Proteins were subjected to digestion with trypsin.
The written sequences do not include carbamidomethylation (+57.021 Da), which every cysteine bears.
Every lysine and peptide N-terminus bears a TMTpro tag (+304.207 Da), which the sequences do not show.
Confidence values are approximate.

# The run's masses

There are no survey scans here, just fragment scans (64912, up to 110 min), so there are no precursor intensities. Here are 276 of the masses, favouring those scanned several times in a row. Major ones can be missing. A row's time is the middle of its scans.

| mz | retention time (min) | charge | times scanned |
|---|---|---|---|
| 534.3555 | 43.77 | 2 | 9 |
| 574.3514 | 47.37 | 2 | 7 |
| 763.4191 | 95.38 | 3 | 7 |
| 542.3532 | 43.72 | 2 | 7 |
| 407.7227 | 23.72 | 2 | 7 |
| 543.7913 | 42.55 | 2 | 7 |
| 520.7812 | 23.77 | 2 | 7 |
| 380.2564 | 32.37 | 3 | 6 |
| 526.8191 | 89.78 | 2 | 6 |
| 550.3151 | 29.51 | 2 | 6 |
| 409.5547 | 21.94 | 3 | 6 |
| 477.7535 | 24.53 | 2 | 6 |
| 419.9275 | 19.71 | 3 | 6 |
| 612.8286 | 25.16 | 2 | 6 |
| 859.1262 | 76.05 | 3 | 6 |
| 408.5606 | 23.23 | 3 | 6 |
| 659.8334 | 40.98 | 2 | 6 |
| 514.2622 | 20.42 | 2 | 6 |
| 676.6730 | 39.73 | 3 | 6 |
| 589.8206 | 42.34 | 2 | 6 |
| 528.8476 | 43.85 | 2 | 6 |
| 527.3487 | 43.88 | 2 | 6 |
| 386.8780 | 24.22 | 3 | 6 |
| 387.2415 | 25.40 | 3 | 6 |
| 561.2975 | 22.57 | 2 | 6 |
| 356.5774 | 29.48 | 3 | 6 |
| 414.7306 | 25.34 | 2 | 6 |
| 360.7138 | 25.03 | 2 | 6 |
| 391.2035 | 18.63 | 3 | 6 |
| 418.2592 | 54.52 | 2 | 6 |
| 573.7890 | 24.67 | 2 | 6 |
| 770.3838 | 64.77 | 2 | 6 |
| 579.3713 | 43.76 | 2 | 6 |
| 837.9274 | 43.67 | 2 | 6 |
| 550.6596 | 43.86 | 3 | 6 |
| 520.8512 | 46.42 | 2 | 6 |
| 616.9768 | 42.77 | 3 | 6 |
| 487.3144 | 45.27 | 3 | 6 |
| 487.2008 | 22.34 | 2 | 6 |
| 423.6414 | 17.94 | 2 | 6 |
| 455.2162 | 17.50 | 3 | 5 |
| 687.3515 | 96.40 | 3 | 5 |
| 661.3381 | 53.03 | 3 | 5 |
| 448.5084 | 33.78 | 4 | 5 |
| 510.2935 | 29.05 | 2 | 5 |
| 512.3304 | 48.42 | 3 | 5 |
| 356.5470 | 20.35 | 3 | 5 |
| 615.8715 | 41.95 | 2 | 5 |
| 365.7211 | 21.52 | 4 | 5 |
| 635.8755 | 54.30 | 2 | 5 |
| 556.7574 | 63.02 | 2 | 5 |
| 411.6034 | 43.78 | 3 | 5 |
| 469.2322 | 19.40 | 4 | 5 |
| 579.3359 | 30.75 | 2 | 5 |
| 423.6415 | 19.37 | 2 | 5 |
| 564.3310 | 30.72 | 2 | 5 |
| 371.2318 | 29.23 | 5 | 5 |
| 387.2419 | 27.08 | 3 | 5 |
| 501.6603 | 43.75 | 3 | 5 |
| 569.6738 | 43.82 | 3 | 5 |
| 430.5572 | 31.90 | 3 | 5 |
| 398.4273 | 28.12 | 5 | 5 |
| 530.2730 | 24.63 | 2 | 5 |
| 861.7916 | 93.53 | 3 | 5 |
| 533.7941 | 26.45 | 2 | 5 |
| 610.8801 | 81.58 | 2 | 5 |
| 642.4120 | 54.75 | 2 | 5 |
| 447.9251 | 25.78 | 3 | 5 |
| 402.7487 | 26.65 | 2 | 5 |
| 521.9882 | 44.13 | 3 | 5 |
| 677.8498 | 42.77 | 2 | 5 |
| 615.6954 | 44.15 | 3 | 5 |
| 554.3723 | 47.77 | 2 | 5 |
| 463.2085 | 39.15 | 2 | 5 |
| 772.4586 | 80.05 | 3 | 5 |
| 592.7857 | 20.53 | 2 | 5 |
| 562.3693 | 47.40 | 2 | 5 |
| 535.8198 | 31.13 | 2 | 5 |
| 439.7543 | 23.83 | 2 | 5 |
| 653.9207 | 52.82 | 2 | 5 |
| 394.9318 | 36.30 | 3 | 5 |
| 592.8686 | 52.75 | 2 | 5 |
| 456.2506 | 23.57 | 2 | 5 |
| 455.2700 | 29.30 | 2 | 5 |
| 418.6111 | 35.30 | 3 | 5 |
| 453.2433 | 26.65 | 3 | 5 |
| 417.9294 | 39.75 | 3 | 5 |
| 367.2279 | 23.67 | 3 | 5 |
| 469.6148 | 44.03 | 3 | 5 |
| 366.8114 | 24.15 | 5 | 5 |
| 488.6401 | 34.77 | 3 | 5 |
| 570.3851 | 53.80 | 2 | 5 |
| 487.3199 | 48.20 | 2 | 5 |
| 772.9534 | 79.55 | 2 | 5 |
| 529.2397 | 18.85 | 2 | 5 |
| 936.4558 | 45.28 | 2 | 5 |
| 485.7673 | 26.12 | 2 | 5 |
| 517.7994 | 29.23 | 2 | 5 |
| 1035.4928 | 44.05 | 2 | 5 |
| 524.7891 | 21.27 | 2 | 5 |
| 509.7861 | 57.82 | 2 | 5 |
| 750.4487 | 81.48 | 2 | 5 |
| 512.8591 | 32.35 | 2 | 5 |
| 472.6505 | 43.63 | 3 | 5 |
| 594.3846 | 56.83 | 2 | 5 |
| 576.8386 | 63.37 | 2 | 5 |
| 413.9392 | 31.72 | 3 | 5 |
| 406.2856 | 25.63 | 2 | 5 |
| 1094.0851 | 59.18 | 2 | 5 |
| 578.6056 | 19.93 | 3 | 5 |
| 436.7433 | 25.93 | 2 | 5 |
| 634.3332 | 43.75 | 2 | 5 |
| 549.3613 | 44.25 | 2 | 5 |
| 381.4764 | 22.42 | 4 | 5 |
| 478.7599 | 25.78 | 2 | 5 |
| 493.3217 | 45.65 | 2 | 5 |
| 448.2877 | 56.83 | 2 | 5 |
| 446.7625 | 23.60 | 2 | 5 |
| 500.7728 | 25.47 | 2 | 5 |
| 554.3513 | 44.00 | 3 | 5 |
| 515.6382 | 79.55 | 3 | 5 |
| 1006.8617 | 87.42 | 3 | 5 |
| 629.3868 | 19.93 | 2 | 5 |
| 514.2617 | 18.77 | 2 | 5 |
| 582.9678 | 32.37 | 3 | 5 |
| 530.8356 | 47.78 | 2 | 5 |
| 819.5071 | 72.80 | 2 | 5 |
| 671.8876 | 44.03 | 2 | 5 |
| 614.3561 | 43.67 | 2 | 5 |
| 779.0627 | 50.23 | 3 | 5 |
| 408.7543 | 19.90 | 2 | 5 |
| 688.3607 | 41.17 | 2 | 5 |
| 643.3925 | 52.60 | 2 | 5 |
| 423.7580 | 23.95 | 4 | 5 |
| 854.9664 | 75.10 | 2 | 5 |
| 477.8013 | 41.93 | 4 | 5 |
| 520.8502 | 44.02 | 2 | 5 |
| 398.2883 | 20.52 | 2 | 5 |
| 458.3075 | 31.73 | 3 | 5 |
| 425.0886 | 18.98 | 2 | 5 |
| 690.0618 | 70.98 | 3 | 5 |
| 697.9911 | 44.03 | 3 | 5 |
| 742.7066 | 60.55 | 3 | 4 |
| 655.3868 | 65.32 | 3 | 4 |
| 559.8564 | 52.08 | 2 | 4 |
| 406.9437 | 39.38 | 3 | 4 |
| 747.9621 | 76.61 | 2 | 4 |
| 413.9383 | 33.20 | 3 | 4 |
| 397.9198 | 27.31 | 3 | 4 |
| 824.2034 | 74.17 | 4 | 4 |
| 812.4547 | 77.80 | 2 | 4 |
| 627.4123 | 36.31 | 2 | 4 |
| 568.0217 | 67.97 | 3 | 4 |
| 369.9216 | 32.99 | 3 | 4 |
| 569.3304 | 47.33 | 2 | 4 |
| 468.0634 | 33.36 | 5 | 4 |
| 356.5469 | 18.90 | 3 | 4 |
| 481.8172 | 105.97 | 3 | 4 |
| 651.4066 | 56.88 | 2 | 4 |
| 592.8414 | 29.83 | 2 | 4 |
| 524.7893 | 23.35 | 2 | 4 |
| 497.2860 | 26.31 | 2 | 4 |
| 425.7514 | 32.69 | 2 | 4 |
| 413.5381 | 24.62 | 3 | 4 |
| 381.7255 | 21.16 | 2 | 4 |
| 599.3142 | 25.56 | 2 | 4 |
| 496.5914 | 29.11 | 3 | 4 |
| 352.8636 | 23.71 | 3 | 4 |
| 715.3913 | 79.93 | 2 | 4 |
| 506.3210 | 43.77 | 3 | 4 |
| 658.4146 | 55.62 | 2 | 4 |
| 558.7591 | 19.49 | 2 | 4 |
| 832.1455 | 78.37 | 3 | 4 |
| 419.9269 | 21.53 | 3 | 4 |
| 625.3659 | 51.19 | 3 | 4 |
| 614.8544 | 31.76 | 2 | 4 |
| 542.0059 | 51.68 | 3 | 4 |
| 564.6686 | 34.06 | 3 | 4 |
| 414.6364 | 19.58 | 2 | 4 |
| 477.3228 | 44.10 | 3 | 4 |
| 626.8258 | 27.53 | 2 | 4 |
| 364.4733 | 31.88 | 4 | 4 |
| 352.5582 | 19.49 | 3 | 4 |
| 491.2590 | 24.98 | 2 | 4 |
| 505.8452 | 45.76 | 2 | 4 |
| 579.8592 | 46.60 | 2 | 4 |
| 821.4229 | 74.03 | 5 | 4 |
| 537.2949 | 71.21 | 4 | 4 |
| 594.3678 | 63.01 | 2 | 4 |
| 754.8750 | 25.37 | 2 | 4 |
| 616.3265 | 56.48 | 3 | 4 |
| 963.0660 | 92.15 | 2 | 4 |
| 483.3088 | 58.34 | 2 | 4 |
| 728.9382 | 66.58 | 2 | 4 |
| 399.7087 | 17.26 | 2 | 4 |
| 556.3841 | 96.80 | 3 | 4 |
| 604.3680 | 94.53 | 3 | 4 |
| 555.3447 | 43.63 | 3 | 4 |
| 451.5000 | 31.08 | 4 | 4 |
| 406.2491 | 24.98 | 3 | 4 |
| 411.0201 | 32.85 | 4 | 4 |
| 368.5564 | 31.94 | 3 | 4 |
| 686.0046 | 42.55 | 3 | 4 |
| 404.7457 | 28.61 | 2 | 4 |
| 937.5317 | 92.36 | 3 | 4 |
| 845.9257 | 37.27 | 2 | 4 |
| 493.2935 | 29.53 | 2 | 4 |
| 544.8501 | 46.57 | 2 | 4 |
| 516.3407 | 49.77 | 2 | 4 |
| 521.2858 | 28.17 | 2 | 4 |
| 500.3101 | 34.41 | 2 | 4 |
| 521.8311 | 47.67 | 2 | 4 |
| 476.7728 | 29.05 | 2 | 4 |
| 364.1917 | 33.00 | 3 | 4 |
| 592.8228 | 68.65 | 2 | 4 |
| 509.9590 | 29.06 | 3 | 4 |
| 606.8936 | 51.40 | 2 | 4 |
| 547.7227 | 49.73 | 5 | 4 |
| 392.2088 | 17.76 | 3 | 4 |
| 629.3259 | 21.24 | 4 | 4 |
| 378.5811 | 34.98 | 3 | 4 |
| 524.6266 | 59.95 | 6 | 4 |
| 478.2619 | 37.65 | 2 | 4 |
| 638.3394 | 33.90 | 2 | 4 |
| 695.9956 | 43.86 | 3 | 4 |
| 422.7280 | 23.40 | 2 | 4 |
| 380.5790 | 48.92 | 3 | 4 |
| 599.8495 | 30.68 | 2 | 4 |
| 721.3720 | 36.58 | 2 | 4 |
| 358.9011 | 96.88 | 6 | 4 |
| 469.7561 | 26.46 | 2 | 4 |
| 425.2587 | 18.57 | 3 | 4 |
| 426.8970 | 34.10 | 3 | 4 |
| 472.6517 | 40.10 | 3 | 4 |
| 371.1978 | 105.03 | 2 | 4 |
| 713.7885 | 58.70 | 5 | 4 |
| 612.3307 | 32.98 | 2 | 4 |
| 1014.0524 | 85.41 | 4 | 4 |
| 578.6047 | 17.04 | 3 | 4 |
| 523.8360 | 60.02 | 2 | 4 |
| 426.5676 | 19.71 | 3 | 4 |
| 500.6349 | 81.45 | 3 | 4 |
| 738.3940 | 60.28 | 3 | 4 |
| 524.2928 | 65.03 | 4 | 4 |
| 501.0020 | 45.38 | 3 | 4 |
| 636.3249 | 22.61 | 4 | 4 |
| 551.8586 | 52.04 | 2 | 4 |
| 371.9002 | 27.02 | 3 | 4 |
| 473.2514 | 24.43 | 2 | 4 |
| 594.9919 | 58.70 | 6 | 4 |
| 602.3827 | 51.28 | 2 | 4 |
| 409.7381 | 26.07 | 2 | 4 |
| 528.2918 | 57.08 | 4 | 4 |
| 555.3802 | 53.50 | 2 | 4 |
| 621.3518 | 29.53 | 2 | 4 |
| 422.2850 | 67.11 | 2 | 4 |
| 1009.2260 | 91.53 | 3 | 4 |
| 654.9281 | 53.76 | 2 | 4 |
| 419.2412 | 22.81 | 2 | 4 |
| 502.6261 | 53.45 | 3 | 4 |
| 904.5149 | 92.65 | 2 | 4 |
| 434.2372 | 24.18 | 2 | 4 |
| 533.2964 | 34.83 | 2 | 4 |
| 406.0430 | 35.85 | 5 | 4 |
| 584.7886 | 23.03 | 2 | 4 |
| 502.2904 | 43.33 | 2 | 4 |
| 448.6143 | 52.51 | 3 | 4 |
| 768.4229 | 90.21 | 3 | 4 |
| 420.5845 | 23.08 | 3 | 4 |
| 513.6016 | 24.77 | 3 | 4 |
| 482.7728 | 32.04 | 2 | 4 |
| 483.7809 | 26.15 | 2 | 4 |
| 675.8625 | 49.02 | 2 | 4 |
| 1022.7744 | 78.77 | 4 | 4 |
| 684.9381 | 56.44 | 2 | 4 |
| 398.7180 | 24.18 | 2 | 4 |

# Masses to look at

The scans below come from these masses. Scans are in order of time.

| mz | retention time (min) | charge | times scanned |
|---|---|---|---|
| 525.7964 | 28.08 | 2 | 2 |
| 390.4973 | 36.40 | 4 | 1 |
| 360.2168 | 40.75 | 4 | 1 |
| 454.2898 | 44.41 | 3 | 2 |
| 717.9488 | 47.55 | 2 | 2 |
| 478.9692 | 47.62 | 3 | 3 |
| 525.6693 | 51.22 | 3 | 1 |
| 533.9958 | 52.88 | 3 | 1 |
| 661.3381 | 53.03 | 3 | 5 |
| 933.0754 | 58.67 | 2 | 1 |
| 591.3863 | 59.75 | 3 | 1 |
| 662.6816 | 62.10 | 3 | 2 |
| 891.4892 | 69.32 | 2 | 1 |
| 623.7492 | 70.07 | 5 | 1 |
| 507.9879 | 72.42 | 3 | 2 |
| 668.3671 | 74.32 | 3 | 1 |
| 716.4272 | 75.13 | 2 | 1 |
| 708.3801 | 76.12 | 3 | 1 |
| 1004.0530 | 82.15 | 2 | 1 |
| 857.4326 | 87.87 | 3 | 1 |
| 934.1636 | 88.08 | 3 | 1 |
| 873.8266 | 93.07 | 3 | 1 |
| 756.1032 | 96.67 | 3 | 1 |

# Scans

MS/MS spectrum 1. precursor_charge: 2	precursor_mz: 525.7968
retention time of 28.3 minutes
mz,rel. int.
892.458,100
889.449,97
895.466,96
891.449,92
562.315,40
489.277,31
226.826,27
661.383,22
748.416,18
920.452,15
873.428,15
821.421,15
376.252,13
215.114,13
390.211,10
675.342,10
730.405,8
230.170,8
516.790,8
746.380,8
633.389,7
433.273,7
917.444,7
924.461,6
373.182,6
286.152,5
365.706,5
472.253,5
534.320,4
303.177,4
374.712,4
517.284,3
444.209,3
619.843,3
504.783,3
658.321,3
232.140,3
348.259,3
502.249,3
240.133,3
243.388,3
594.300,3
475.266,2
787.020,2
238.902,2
Best match: AGEVSAGR, firm, 99%
Peak labels:
  232.14 y2
  303.18 y3
  390.21 y4
  489.28 y5
  675.34 y7
  376.25 b1
  433.27 b2
  562.32 b3
  661.38 b4
  748.42 b5
  215.11 y2-NH3
  286.15 y3-NH3
  373.18 y4-NH3
  472.25 y5-NH3
  658.32 y7-NH3
  730.41 b5-H2O
  348.26 a1
  534.32 a3
  633.39 a4
  516.79 precursor-H2O^2+
  517.28 precursor-NH3^2+

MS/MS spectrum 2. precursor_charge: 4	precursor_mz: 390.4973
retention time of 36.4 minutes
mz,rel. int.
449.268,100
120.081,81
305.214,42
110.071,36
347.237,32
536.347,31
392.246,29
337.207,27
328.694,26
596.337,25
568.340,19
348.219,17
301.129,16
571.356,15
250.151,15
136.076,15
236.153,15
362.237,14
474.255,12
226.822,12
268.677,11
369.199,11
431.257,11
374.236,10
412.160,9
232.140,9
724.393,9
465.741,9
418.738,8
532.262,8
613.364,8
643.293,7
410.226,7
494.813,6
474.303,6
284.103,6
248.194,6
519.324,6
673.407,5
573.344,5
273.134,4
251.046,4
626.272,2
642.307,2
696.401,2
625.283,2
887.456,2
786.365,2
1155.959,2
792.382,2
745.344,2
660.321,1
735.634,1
Best match: GHGKPLSVR, good, 90%
Peak labels:
  474.30 y4
  571.36 y5
  362.24 b1
  250.15 b2^2+
  494.81 b4^2+
  110.07 imm. H
  305.21 cleaved tag

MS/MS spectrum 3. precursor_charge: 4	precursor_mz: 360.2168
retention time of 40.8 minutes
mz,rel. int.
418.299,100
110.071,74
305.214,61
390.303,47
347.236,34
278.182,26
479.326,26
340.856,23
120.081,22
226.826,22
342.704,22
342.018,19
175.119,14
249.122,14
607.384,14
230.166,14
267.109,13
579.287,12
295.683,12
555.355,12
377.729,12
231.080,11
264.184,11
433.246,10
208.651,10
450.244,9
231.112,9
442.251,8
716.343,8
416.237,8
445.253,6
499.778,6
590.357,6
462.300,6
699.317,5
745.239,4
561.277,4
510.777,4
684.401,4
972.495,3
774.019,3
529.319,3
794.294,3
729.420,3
Best match: no reliable match

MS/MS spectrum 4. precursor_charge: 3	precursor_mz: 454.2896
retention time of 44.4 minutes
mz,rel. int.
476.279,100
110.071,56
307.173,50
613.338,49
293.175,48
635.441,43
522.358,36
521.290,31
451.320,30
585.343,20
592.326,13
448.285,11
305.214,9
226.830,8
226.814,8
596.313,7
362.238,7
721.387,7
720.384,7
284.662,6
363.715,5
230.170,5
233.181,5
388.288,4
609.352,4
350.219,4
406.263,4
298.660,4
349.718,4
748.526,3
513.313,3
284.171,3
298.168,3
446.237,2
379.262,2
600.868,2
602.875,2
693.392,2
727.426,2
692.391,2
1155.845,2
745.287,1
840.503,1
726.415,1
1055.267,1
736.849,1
Best match: GNHILAK, firm, 99%
Peak labels:
  451.32 y1
  522.36 y2
  635.44 y3
  748.53 y4
  362.24 b1
  476.28 b2
  613.34 b3
  307.17 b3^2+
  363.72 b4^2+
  596.31 b3-NH3
  298.17 b3-H2O^2+
  298.66 b3-NH3^2+
  585.34 a3
  448.29 precursor-H2O^3+
  110.07 imm. H
  305.21 cleaved tag

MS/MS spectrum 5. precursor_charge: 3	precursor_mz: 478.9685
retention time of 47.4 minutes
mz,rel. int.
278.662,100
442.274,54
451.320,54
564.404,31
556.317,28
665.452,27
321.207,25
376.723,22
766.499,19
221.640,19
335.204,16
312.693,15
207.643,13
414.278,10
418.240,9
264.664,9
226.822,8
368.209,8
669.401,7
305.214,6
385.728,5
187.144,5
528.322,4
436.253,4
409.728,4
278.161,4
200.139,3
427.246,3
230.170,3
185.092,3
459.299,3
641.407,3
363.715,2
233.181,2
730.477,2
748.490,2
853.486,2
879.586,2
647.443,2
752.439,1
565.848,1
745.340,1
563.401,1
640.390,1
Best match: HNLTTLK, firm, 99%
Peak labels:
  451.32 y1
  564.40 y2
  665.45 y3
  766.50 y4
  879.59 y5
  442.27 b1
  221.64 b1^2+
  556.32 b2
  278.66 b2^2+
  669.40 b3
  335.20 b3^2+
  385.73 b4^2+
  436.25 b5^2+
  647.44 y3-H2O
  748.49 y4-H2O
  752.44 b4-H2O
  376.72 b4-H2O^2+
  853.49 b5-H2O
  427.25 b5-H2O^2+
  414.28 a1
  528.32 a2
  641.41 a3
  305.21 cleaved tag

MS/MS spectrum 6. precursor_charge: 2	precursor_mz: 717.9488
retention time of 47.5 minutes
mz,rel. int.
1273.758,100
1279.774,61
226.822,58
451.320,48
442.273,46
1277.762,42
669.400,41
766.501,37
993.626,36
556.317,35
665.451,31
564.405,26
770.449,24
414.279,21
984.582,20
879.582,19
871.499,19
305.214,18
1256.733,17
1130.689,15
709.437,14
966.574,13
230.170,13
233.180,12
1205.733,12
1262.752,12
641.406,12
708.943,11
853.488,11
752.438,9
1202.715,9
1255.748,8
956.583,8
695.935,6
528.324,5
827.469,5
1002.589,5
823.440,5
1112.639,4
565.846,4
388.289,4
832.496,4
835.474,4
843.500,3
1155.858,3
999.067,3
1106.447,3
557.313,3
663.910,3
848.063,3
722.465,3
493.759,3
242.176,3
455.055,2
The same neutral mass as scan 5, in a different charge state and at about the same time. Shared peaks include scan 5's b1, b2, b3, y1, y2, y3, y4 and y5.
Best match: HNLTTLK, firm, 99%
Peak labels:
  451.32 y1
  564.41 y2
  665.45 y3
  766.50 y4
  879.58 y5
  993.63 y6
  442.27 b1
  556.32 b2
  669.40 b3
  770.45 b4
  871.50 b5
  984.58 b6
  752.44 b4-H2O
  853.49 b5-H2O
  966.57 b6-H2O
  414.28 a1
  528.32 a2
  641.41 a3
  843.50 a5
  956.58 a6
  708.94 precursor-H2O^2+
  709.44 precursor-NH3^2+
  305.21 cleaved tag

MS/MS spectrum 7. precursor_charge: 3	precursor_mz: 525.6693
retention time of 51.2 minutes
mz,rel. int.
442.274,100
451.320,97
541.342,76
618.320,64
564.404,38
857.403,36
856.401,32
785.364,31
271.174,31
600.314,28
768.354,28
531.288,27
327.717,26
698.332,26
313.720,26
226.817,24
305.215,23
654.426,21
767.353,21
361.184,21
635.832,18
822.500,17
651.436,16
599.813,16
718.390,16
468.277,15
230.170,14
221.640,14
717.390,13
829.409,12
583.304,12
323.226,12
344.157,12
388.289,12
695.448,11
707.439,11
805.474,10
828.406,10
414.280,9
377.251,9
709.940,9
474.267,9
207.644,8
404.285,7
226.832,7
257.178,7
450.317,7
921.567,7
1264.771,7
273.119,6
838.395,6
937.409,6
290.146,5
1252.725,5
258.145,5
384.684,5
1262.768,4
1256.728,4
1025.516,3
Best match: HVIVGNSLK, firm, 99%
Peak labels:
  451.32 y1
  564.40 y2
  651.44 y3
  822.50 y5
  921.57 y6
  442.27 b1
  221.64 b1^2+
  541.34 b2
  271.17 b2^2+
  654.43 b3
  327.72 b3^2+
  377.25 b4^2+
  805.47 y5-NH3
  414.28 a1
  305.22 cleaved tag
Probably co-isolated: YDDSAVSGIADR/3 at m/z 524.93, with y2 290.15, y3 361.18, y4 474.27, y5 531.29, b2 583.30, y6 618.32, b3 698.33, y7 717.39, b4 785.36, b5 856.40

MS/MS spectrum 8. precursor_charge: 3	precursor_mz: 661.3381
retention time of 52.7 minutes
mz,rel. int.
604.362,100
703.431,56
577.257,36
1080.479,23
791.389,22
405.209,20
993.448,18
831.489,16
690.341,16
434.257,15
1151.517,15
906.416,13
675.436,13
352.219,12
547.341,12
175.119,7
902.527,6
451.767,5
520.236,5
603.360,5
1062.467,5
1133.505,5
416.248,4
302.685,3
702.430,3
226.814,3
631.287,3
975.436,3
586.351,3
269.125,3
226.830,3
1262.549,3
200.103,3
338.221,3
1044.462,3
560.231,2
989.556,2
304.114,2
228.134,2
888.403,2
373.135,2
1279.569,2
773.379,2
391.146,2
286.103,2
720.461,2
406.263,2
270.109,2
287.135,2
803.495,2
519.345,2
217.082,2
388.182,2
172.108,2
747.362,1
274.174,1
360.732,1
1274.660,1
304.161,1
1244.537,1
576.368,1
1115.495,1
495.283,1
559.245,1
Best match: ELGVQASSDTIGDTER, firm, 99%
Peak labels:
  175.12 y1
  304.16 y2
  405.21 y3
  520.24 y4
  577.26 y5
  690.34 y6
  791.39 y7
  906.42 y8
  993.45 y9
  1080.48 y10
  1151.52 y11
  1279.57 y12
  434.26 b1
  547.34 b2
  604.36 b3
  703.43 b4
  831.49 b5
  902.53 b6
  989.56 b7
  287.14 y2-NH3
  388.18 y3-NH3
  559.25 y5-H2O
  560.23 y5-NH3
  773.38 y7-H2O
  888.40 y8-H2O
  975.44 y9-H2O
  1062.47 y10-H2O
  1133.51 y11-H2O
  1262.55 y12-NH3
  631.29 y12-H2O^2+
  586.35 b3-H2O
  1274.66 b10-H2O
  406.26 a1
  519.35 a2
  576.37 a3
  675.44 a4
  803.50 a5
  172.11 internal QA-CO
  200.10 internal QA
  217.08 internal DT
  228.13 internal VQ
  286.10 internal SDT-H2O
  304.11 internal SDT
  391.15 internal SSDT

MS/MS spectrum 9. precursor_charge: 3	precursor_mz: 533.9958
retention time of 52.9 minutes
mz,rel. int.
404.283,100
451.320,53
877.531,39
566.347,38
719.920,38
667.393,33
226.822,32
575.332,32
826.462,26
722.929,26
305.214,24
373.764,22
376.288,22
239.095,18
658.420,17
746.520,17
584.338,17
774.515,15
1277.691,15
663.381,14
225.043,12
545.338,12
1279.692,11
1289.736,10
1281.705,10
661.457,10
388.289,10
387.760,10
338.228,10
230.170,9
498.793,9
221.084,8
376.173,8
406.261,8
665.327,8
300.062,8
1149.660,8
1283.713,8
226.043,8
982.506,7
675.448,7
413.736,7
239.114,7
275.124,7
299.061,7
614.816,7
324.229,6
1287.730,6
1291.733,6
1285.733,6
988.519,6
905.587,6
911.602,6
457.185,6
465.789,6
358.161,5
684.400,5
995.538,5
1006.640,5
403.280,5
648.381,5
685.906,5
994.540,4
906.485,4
Best match: RTLVPYDK, good, 90%
Peak labels:
  451.32 y1
  566.35 y2
  826.46 y4
  413.74 y4^2+
  675.45 b3
  338.23 b3^2+
  774.52 b4
  387.76 b4^2+
  1149.66 b7
  575.33 b7^2+
  545.34 b2-NH3
  658.42 b3-NH3
  746.52 a4
  305.21 cleaved tag
Probably co-isolated: VMQSMTHHPLTDK/4 at m/z 534.04, with b3 663.38, y3 667.39, y5 877.53, b6 982.51

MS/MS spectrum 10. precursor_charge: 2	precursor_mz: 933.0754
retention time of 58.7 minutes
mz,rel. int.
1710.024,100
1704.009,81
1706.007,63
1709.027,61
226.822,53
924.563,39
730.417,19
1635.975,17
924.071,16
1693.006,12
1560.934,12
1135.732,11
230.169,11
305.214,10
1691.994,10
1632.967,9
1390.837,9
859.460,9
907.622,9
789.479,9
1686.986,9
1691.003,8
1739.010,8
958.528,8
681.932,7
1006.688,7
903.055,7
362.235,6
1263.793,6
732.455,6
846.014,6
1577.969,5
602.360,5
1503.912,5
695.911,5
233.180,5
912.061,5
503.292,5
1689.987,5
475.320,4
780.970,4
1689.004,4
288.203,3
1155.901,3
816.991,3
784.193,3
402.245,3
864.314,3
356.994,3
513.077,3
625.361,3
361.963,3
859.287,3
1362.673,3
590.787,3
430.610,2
Best match: GIKVEQVTNLR, firm, 99%
Peak labels:
  288.20 y2
  402.25 y3
  503.29 y4
  602.36 y5
  730.42 y6
  859.46 y7
  958.53 y8
  1390.84 y9
  695.91 y9^2+
  1503.91 y10
  362.24 b1
  475.32 b2
  907.62 b3
  1006.69 b4
  1135.73 b5
  1263.79 b6
  681.93 b7^2+
  732.46 b8^2+
  789.48 b9^2+
  846.01 b10^2+
  1560.93 b9-NH3
  780.97 b9-NH3^2+
  924.07 precursor-H2O^2+
  924.56 precursor-NH3^2+
  305.21 cleaved tag

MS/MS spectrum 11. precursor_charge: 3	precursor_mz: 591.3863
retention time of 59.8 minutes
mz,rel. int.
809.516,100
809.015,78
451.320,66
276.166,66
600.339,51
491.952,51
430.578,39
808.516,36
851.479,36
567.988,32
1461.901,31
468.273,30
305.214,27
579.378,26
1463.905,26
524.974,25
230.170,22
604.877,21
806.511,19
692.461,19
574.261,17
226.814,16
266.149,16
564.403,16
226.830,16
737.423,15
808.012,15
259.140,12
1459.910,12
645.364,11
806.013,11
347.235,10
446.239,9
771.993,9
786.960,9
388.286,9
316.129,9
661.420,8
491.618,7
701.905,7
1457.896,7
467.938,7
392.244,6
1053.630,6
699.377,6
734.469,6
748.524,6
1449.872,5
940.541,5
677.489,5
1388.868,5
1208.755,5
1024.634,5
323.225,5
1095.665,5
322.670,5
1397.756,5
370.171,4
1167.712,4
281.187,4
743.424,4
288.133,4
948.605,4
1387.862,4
Best match: SKAQ[Deamidated]ALLK, good, 85%
Peak labels:
  451.32 y1
  564.40 y2
  677.49 y3
  748.52 y4
  948.61 y6
  392.24 b1
  1024.63 b4
  1095.67 b5
  1208.76 b6
  604.88 b6^2+
  661.42 b7^2+
  305.21 cleaved tag

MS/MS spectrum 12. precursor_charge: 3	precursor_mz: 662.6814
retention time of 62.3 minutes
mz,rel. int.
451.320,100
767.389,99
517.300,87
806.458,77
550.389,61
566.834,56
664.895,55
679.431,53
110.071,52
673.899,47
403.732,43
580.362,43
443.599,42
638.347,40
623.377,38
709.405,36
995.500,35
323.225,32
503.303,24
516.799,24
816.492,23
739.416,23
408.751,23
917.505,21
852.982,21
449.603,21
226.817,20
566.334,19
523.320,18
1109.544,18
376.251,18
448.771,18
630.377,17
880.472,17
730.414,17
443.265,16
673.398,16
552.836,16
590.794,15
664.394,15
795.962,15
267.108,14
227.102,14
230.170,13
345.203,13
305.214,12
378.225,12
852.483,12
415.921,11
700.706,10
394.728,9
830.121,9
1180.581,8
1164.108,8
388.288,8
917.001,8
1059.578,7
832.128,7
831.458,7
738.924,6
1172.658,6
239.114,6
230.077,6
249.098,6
Best match: unknown

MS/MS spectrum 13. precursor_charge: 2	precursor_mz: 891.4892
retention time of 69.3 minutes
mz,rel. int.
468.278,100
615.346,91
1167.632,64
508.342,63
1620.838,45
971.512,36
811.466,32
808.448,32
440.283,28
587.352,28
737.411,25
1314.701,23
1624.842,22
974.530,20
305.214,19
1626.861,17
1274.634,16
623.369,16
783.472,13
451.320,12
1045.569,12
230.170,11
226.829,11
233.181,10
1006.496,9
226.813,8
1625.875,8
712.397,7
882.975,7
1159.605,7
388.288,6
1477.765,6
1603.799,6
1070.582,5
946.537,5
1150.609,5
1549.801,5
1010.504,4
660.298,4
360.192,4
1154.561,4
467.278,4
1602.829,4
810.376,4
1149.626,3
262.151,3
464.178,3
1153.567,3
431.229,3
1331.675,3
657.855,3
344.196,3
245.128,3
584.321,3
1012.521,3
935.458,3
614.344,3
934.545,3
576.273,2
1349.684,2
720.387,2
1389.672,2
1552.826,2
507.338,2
Best match: YFPVYANDGK, firm, 99%
Peak labels:
  451.32 y1
  508.34 y2
  623.37 y3
  737.41 y4
  808.45 y5
  971.51 y6
  1070.58 y7
  1167.63 y8
  584.32 y8^2+
  1314.70 y9
  657.86 y9^2+
  468.28 b1
  615.35 b2
  712.40 b3
  811.47 b4
  974.53 b5
  1045.57 b6
  1159.61 b7
  1274.63 b8
  720.39 y4-NH3
  1149.63 y8-H2O
  1150.61 y8-NH3
  440.28 a1
  587.35 a2
  783.47 a4
  946.54 a5
  882.98 precursor-NH3^2+
  245.13 internal FP
  344.20 internal FPV
  360.19 internal PVY
  431.23 internal PVYA
  464.18 internal YAND
  660.30 internal PVYAND
  305.21 cleaved tag

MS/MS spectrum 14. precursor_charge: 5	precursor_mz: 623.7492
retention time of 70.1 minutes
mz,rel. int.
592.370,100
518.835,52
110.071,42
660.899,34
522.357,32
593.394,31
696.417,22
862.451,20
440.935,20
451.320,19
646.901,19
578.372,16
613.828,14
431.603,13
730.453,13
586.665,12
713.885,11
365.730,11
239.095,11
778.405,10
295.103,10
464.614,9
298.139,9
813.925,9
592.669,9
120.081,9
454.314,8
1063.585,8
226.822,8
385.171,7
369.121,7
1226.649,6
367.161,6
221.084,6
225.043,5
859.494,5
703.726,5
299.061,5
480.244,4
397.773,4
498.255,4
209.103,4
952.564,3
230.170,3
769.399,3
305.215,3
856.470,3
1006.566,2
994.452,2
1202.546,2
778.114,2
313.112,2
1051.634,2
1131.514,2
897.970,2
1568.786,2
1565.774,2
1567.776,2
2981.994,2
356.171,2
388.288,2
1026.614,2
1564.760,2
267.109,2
Best match: GKLEFHAPAESIYGFEHAAK, firm, 99%
Peak labels:
  451.32 y1
  522.36 y2
  593.39 y3
  730.45 y4
  365.73 y4^2+
  859.49 y5
  1006.57 y6
  1063.59 y7
  1226.65 y8
  613.83 y8^2+
  713.89 y10^2+
  778.41 y11^2+
  813.93 y12^2+
  862.45 y13^2+
  897.97 y14^2+
  397.77 b2^2+
  454.31 b3^2+
  518.84 b4^2+
  592.37 b5^2+
  660.90 b6^2+
  440.94 b6^3+
  696.42 b7^2+
  464.61 b7^3+
  592.67 b11^3+
  703.73 b14^3+
  769.40 y11-H2O^2+
  209.10 internal HA
  267.11 internal EH
  298.14 internal PAE
  356.17 internal FHA
  385.17 internal PAES
  498.26 internal PAESI
  110.07 imm. H
  120.08 imm. F
  305.22 cleaved tag

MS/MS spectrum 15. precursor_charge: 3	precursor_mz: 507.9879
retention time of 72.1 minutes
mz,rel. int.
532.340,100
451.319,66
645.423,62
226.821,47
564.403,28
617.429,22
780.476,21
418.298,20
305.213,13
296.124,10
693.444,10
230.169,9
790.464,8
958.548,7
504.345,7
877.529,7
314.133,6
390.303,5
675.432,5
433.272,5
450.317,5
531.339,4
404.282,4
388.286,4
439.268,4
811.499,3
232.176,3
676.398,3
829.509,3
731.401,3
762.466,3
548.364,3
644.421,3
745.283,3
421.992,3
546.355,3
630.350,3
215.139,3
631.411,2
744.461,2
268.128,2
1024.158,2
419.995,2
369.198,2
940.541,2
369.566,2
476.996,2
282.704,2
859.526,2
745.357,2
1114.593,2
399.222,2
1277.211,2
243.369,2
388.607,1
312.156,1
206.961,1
Best match: LNLPSEIK, tentative, 50% / LNIPSEIK, tentative, 50%
Peak labels (first sequence):
  451.32 y1
  564.40 y2
  282.70 y2^2+
  693.44 y3
  780.48 y4
  877.53 y5
  439.27 y5^2+
  418.30 b1
  532.34 b2
  645.42 b3
  829.51 b5
  958.55 b6
  675.43 y3-H2O
  762.47 y4-H2O
  859.53 y5-H2O
  811.50 b5-H2O
  940.54 b6-H2O
  390.30 a1
  504.35 a2
  617.43 a3
  296.12 internal PSE-H2O
  314.13 internal PSE
  305.21 cleaved tag

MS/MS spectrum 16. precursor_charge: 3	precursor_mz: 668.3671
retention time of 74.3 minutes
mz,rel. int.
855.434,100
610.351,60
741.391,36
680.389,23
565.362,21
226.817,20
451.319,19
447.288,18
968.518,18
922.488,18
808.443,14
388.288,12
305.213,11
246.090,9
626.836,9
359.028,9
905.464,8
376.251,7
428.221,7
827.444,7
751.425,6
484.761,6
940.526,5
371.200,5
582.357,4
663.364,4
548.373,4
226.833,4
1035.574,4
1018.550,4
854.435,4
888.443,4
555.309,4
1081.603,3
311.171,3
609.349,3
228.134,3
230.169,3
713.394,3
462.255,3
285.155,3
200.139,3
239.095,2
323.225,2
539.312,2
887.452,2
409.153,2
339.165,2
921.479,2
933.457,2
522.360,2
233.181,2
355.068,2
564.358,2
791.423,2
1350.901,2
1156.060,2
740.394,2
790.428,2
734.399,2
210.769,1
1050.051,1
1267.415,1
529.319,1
Best match: AAYMNILNGADNK, firm, 99%
Peak labels:
  451.32 y1
  565.36 y2
  680.39 y3
  751.43 y4
  808.44 y5
  922.49 y6
  1035.57 y7
  376.25 b1
  447.29 b2
  610.35 b3
  741.39 b4
  855.43 b5
  968.52 b6
  1081.60 b7
  663.36 y3-NH3
  734.40 y4-NH3
  791.42 y5-NH3
  905.46 y6-NH3
  1018.55 y7-NH3
  582.36 a3
  713.39 a4
  827.44 a5
  940.53 a6
  200.14 internal NI-CO
  228.13 internal NI
  246.09 internal MN
  285.16 internal LNG
  409.15 internal YMN
  305.21 cleaved tag

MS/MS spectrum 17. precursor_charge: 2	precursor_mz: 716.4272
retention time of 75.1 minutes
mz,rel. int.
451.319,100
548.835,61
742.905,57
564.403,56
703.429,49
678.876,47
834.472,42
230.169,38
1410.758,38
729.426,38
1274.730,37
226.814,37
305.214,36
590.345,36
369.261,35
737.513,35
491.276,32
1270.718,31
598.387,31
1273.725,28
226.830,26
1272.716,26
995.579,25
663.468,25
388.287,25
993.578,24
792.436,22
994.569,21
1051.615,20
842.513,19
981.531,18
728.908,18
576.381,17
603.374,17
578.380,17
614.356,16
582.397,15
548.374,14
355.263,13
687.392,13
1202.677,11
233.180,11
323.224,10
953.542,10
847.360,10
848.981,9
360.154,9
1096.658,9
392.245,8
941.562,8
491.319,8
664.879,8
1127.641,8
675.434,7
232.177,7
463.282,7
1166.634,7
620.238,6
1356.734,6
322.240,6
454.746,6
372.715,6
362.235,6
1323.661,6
Best match: GEVLMFK, firm, 99%
Peak labels:
  451.32 y1
  598.39 y2
  729.43 y3
  842.51 y4
  362.24 b1
  491.28 b2
  590.35 b3
  703.43 b4
  834.47 b5
  981.53 b6
  463.28 a2
  675.43 a4
  953.54 a6
  305.21 cleaved tag

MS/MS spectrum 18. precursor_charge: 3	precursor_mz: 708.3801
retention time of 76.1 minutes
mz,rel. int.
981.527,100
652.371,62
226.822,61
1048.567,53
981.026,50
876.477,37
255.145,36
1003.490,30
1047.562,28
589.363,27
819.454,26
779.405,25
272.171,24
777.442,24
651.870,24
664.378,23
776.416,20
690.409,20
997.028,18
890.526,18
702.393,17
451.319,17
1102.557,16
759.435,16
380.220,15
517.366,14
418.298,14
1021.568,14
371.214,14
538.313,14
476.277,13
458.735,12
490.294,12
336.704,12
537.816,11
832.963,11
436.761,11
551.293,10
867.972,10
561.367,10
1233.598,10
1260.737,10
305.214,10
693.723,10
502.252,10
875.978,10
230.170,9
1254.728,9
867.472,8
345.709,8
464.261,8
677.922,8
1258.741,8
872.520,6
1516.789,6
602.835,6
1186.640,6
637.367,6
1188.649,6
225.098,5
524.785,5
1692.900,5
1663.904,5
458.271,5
Best match: QGVTSIMVSHDLSAAFR, firm, 99%
Peak labels:
  464.26 y4
  551.29 y5
  664.38 y6
  779.41 y7
  458.74 y8^2+
  1003.49 y9
  502.25 y9^2+
  1102.56 y10
  1233.60 y11
  490.29 b2
  589.36 b3
  690.41 b4
  777.44 b5
  890.53 b6
  1021.57 b7
  759.44 b5-H2O
  872.52 b6-H2O
  561.37 a3
  305.21 cleaved tag

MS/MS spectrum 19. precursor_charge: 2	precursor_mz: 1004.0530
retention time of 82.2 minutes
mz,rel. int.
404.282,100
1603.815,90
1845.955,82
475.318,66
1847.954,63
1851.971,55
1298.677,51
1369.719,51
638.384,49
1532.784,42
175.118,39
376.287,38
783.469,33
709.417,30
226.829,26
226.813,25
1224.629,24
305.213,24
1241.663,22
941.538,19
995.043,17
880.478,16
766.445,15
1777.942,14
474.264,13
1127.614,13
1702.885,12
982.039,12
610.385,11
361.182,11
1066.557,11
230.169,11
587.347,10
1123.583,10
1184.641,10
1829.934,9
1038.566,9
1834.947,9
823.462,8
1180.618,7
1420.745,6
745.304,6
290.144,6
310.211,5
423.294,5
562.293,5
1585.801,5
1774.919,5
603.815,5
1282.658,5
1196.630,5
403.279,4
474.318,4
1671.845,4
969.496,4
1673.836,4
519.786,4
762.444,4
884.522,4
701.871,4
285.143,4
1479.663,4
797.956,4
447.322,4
Best match: VAYAGGGWGTPVLLADR, firm, 99%
Peak labels:
  175.12 y1
  290.14 y2
  361.18 y3
  474.26 y4
  587.35 y5
  783.47 y7
  884.52 y8
  941.54 y9
  1127.61 y10
  1184.64 y11
  1241.66 y12
  1298.68 y13
  1369.72 y14
  1532.78 y15
  1603.82 y16
  404.28 b1
  475.32 b2
  638.38 b3
  709.42 b4
  766.45 b5
  823.46 b6
  880.48 b7
  1066.56 b8
  1123.58 b9
  1224.63 b10
  1420.75 b12
  1585.80 y16-H2O
  376.29 a1
  447.32 a2
  610.39 a3
  1038.57 a8
  1196.63 a10
  995.04 precursor-H2O^2+
  310.21 internal PVL
  423.29 internal PVLL
  305.21 cleaved tag

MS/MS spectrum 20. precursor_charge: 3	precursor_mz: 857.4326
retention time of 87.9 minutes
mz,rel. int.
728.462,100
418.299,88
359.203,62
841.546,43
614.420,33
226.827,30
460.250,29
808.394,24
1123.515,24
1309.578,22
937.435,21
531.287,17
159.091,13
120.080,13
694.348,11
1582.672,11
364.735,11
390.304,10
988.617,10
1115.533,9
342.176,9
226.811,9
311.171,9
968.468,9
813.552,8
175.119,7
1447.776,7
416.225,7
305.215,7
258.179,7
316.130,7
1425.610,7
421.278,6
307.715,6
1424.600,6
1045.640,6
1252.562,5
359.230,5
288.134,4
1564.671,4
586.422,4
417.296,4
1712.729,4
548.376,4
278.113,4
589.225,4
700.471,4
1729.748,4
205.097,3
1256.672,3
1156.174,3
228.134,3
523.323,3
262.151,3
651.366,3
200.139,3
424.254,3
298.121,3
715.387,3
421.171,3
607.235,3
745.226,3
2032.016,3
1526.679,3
Best match: LPVNIFGTDGEWENYATPSR, firm, 99%
Peak labels:
  175.12 y1
  262.15 y2
  359.20 y3
  460.25 y4
  531.29 y5
  694.35 y6
  808.39 y7
  937.44 y8
  1123.52 y9
  1252.56 y10
  1309.58 y11
  1424.60 y12
  1582.67 y14
  1729.75 y15
  418.30 b1
  614.42 b3
  728.46 b4
  841.55 b5
  988.62 b6
  1045.64 b7
  1447.78 b11
  342.18 y3-NH3
  1564.67 y14-H2O
  1712.73 y15-NH3
  390.30 a1
  586.42 a3
  700.47 a4
  813.55 a5
  200.14 internal NI-CO
  205.10 internal FG
  228.13 internal NI
  278.11 internal NY
  288.13 internal EW-CO
  298.12 internal EW-H2O
  311.17 internal PVN
  316.13 internal EW
  421.17 internal FGTD
  424.25 internal PVNI
  120.08 imm. F
  159.09 imm. W
  305.22 cleaved tag
  1425.61 y12 isotope

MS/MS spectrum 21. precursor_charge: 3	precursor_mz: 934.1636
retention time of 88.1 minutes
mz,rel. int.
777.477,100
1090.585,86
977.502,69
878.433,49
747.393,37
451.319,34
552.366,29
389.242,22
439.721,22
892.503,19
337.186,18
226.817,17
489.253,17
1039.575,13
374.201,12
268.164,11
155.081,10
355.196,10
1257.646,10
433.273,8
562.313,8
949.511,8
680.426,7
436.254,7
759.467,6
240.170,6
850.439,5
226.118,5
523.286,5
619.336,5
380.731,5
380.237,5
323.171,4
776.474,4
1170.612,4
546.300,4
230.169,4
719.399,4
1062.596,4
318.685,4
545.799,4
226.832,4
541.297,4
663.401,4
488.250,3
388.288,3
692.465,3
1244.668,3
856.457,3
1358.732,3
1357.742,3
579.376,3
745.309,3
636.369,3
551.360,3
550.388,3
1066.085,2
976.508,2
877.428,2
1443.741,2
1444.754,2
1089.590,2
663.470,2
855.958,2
Best match: QEGQMVLPGLSVSMFDPQTK, firm, 99%
Peak labels:
  451.32 y1
  552.37 y2
  680.43 y3
  777.48 y4
  389.24 y4^2+
  892.50 y5
  1039.58 y6
  1170.61 y7
  1257.65 y8
  1443.74 y10
  855.96 y13^2+
  433.27 b1
  562.31 b2
  619.34 b3
  747.39 b4
  878.43 b5
  977.50 b6
  1090.59 b7
  1244.67 b9
  1357.74 b10
  663.40 y3-NH3
  759.47 y4-H2O
  380.24 y4-H2O^2+
  380.73 y4-NH3^2+
  719.40 a4
  850.44 a5
  949.51 a6
  1062.60 a7
  155.08 internal PG
  226.12 internal PQ
  268.16 internal LPG
  355.20 internal PGLS
  541.30 internal PGLSVS
  856.46 y13^2+ isotope
  1444.75 y10 isotope

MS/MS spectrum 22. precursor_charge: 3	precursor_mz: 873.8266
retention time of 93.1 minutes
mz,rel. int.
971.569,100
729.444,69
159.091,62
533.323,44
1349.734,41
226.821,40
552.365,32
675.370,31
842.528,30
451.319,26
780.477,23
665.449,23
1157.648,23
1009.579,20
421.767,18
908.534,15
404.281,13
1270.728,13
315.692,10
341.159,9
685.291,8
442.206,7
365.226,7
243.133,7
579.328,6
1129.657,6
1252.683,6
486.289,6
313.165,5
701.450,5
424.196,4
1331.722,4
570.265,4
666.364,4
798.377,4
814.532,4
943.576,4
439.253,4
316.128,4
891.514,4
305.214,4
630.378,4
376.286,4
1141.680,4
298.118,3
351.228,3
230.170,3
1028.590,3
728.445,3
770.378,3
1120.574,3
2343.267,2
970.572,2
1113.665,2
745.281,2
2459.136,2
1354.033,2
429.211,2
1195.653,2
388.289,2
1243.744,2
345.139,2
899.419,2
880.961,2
Best match: VEPVIEWIPGWTQDLTK, firm, 99%
Peak labels:
  451.32 y1
  552.37 y2
  665.45 y3
  780.48 y4
  908.53 y5
  1009.58 y6
  1195.65 y7
  1252.68 y8
  1349.73 y9
  675.37 y9^2+
  404.28 b1
  533.32 b2
  630.38 b3
  729.44 b4
  842.53 b5
  971.57 b6
  1157.65 b7
  1270.73 b8
  891.51 y5-NH3
  1331.72 y9-H2O
  666.36 y9-H2O^2+
  880.96 y12-NH3^2+
  376.29 a1
  701.45 a4
  814.53 a5
  943.58 a6
  1129.66 a7
  243.13 internal IE
  298.12 internal EW-H2O
  316.13 internal EW
  341.16 internal PGW
  345.14 internal TQD
  429.21 internal IEW
  439.25 internal EPVI
  442.21 internal PGWT
  570.27 internal PGWTQ
  685.29 internal PGWTQD
  159.09 imm. W
  305.21 cleaved tag

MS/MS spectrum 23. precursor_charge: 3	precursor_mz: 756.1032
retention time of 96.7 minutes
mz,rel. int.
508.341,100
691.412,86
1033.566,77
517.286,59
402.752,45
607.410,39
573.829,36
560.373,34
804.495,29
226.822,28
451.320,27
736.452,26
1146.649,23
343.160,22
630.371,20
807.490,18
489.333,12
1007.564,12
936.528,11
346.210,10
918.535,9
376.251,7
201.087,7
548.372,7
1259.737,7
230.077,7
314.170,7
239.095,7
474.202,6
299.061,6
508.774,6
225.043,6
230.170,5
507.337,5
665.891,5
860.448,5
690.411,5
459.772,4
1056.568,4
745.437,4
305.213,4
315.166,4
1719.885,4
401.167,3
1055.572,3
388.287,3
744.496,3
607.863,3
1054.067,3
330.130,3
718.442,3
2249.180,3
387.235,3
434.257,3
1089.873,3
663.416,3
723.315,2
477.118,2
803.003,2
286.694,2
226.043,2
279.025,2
Best match: AIAMINDIIAEAEVGK, firm, 99%
Peak labels:
  451.32 y1
  508.34 y2
  607.41 y3
  736.45 y4
  807.49 y5
  936.53 y6
  1007.56 y7
  376.25 b1
  489.33 b2
  560.37 b3
  691.41 b4
  804.50 b5
  918.54 b6
  1033.57 b7
  1146.65 b8
  1259.74 b9
  718.44 y4-H2O
  663.42 a4
  201.09 internal AE
  230.08 internal ND
  314.17 internal IAE
  330.13 internal EAE
  343.16 internal IND
  401.17 internal AEAE
  474.20 internal MIND
  305.21 cleaved tag

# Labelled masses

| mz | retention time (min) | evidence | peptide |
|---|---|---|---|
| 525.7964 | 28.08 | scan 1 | AGEVSAGR |
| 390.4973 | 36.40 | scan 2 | GHGKPLSVR |
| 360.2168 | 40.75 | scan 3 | no label |
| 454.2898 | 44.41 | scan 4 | GNHILAK |
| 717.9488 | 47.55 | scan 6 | HNLTTLK |
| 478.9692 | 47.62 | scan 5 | HNLTTLK |
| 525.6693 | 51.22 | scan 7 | HVIVGNSLK |
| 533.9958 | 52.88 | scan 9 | RTLVPYDK |
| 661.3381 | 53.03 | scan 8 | ELGVQASSDTIGDTER |
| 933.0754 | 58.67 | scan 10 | GIKVEQVTNLR |
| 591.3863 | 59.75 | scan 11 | SKAQ[Deamidated]ALLK |
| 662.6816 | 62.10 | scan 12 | no label |
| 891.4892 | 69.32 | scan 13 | YFPVYANDGK |
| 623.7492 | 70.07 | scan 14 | GKLEFHAPAESIYGFEHAAK |
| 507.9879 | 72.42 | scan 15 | LNLPSEIK (I or L uncertain) |
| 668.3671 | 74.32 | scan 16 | AAYMNILNGADNK |
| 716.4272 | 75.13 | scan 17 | GEVLMFK |
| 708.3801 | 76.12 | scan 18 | QGVTSIMVSHDLSAAFR |
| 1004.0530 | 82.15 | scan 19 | VAYAGGGWGTPVLLADR |
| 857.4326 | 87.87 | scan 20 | LPVNIFGTDGEWENYATPSR |
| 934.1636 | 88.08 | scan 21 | QEGQMVLPGLSVSMFDPQTK |
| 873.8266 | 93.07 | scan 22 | VEPVIEWIPGWTQDLTK |
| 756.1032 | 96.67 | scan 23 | AIAMINDIIAEAEVGK |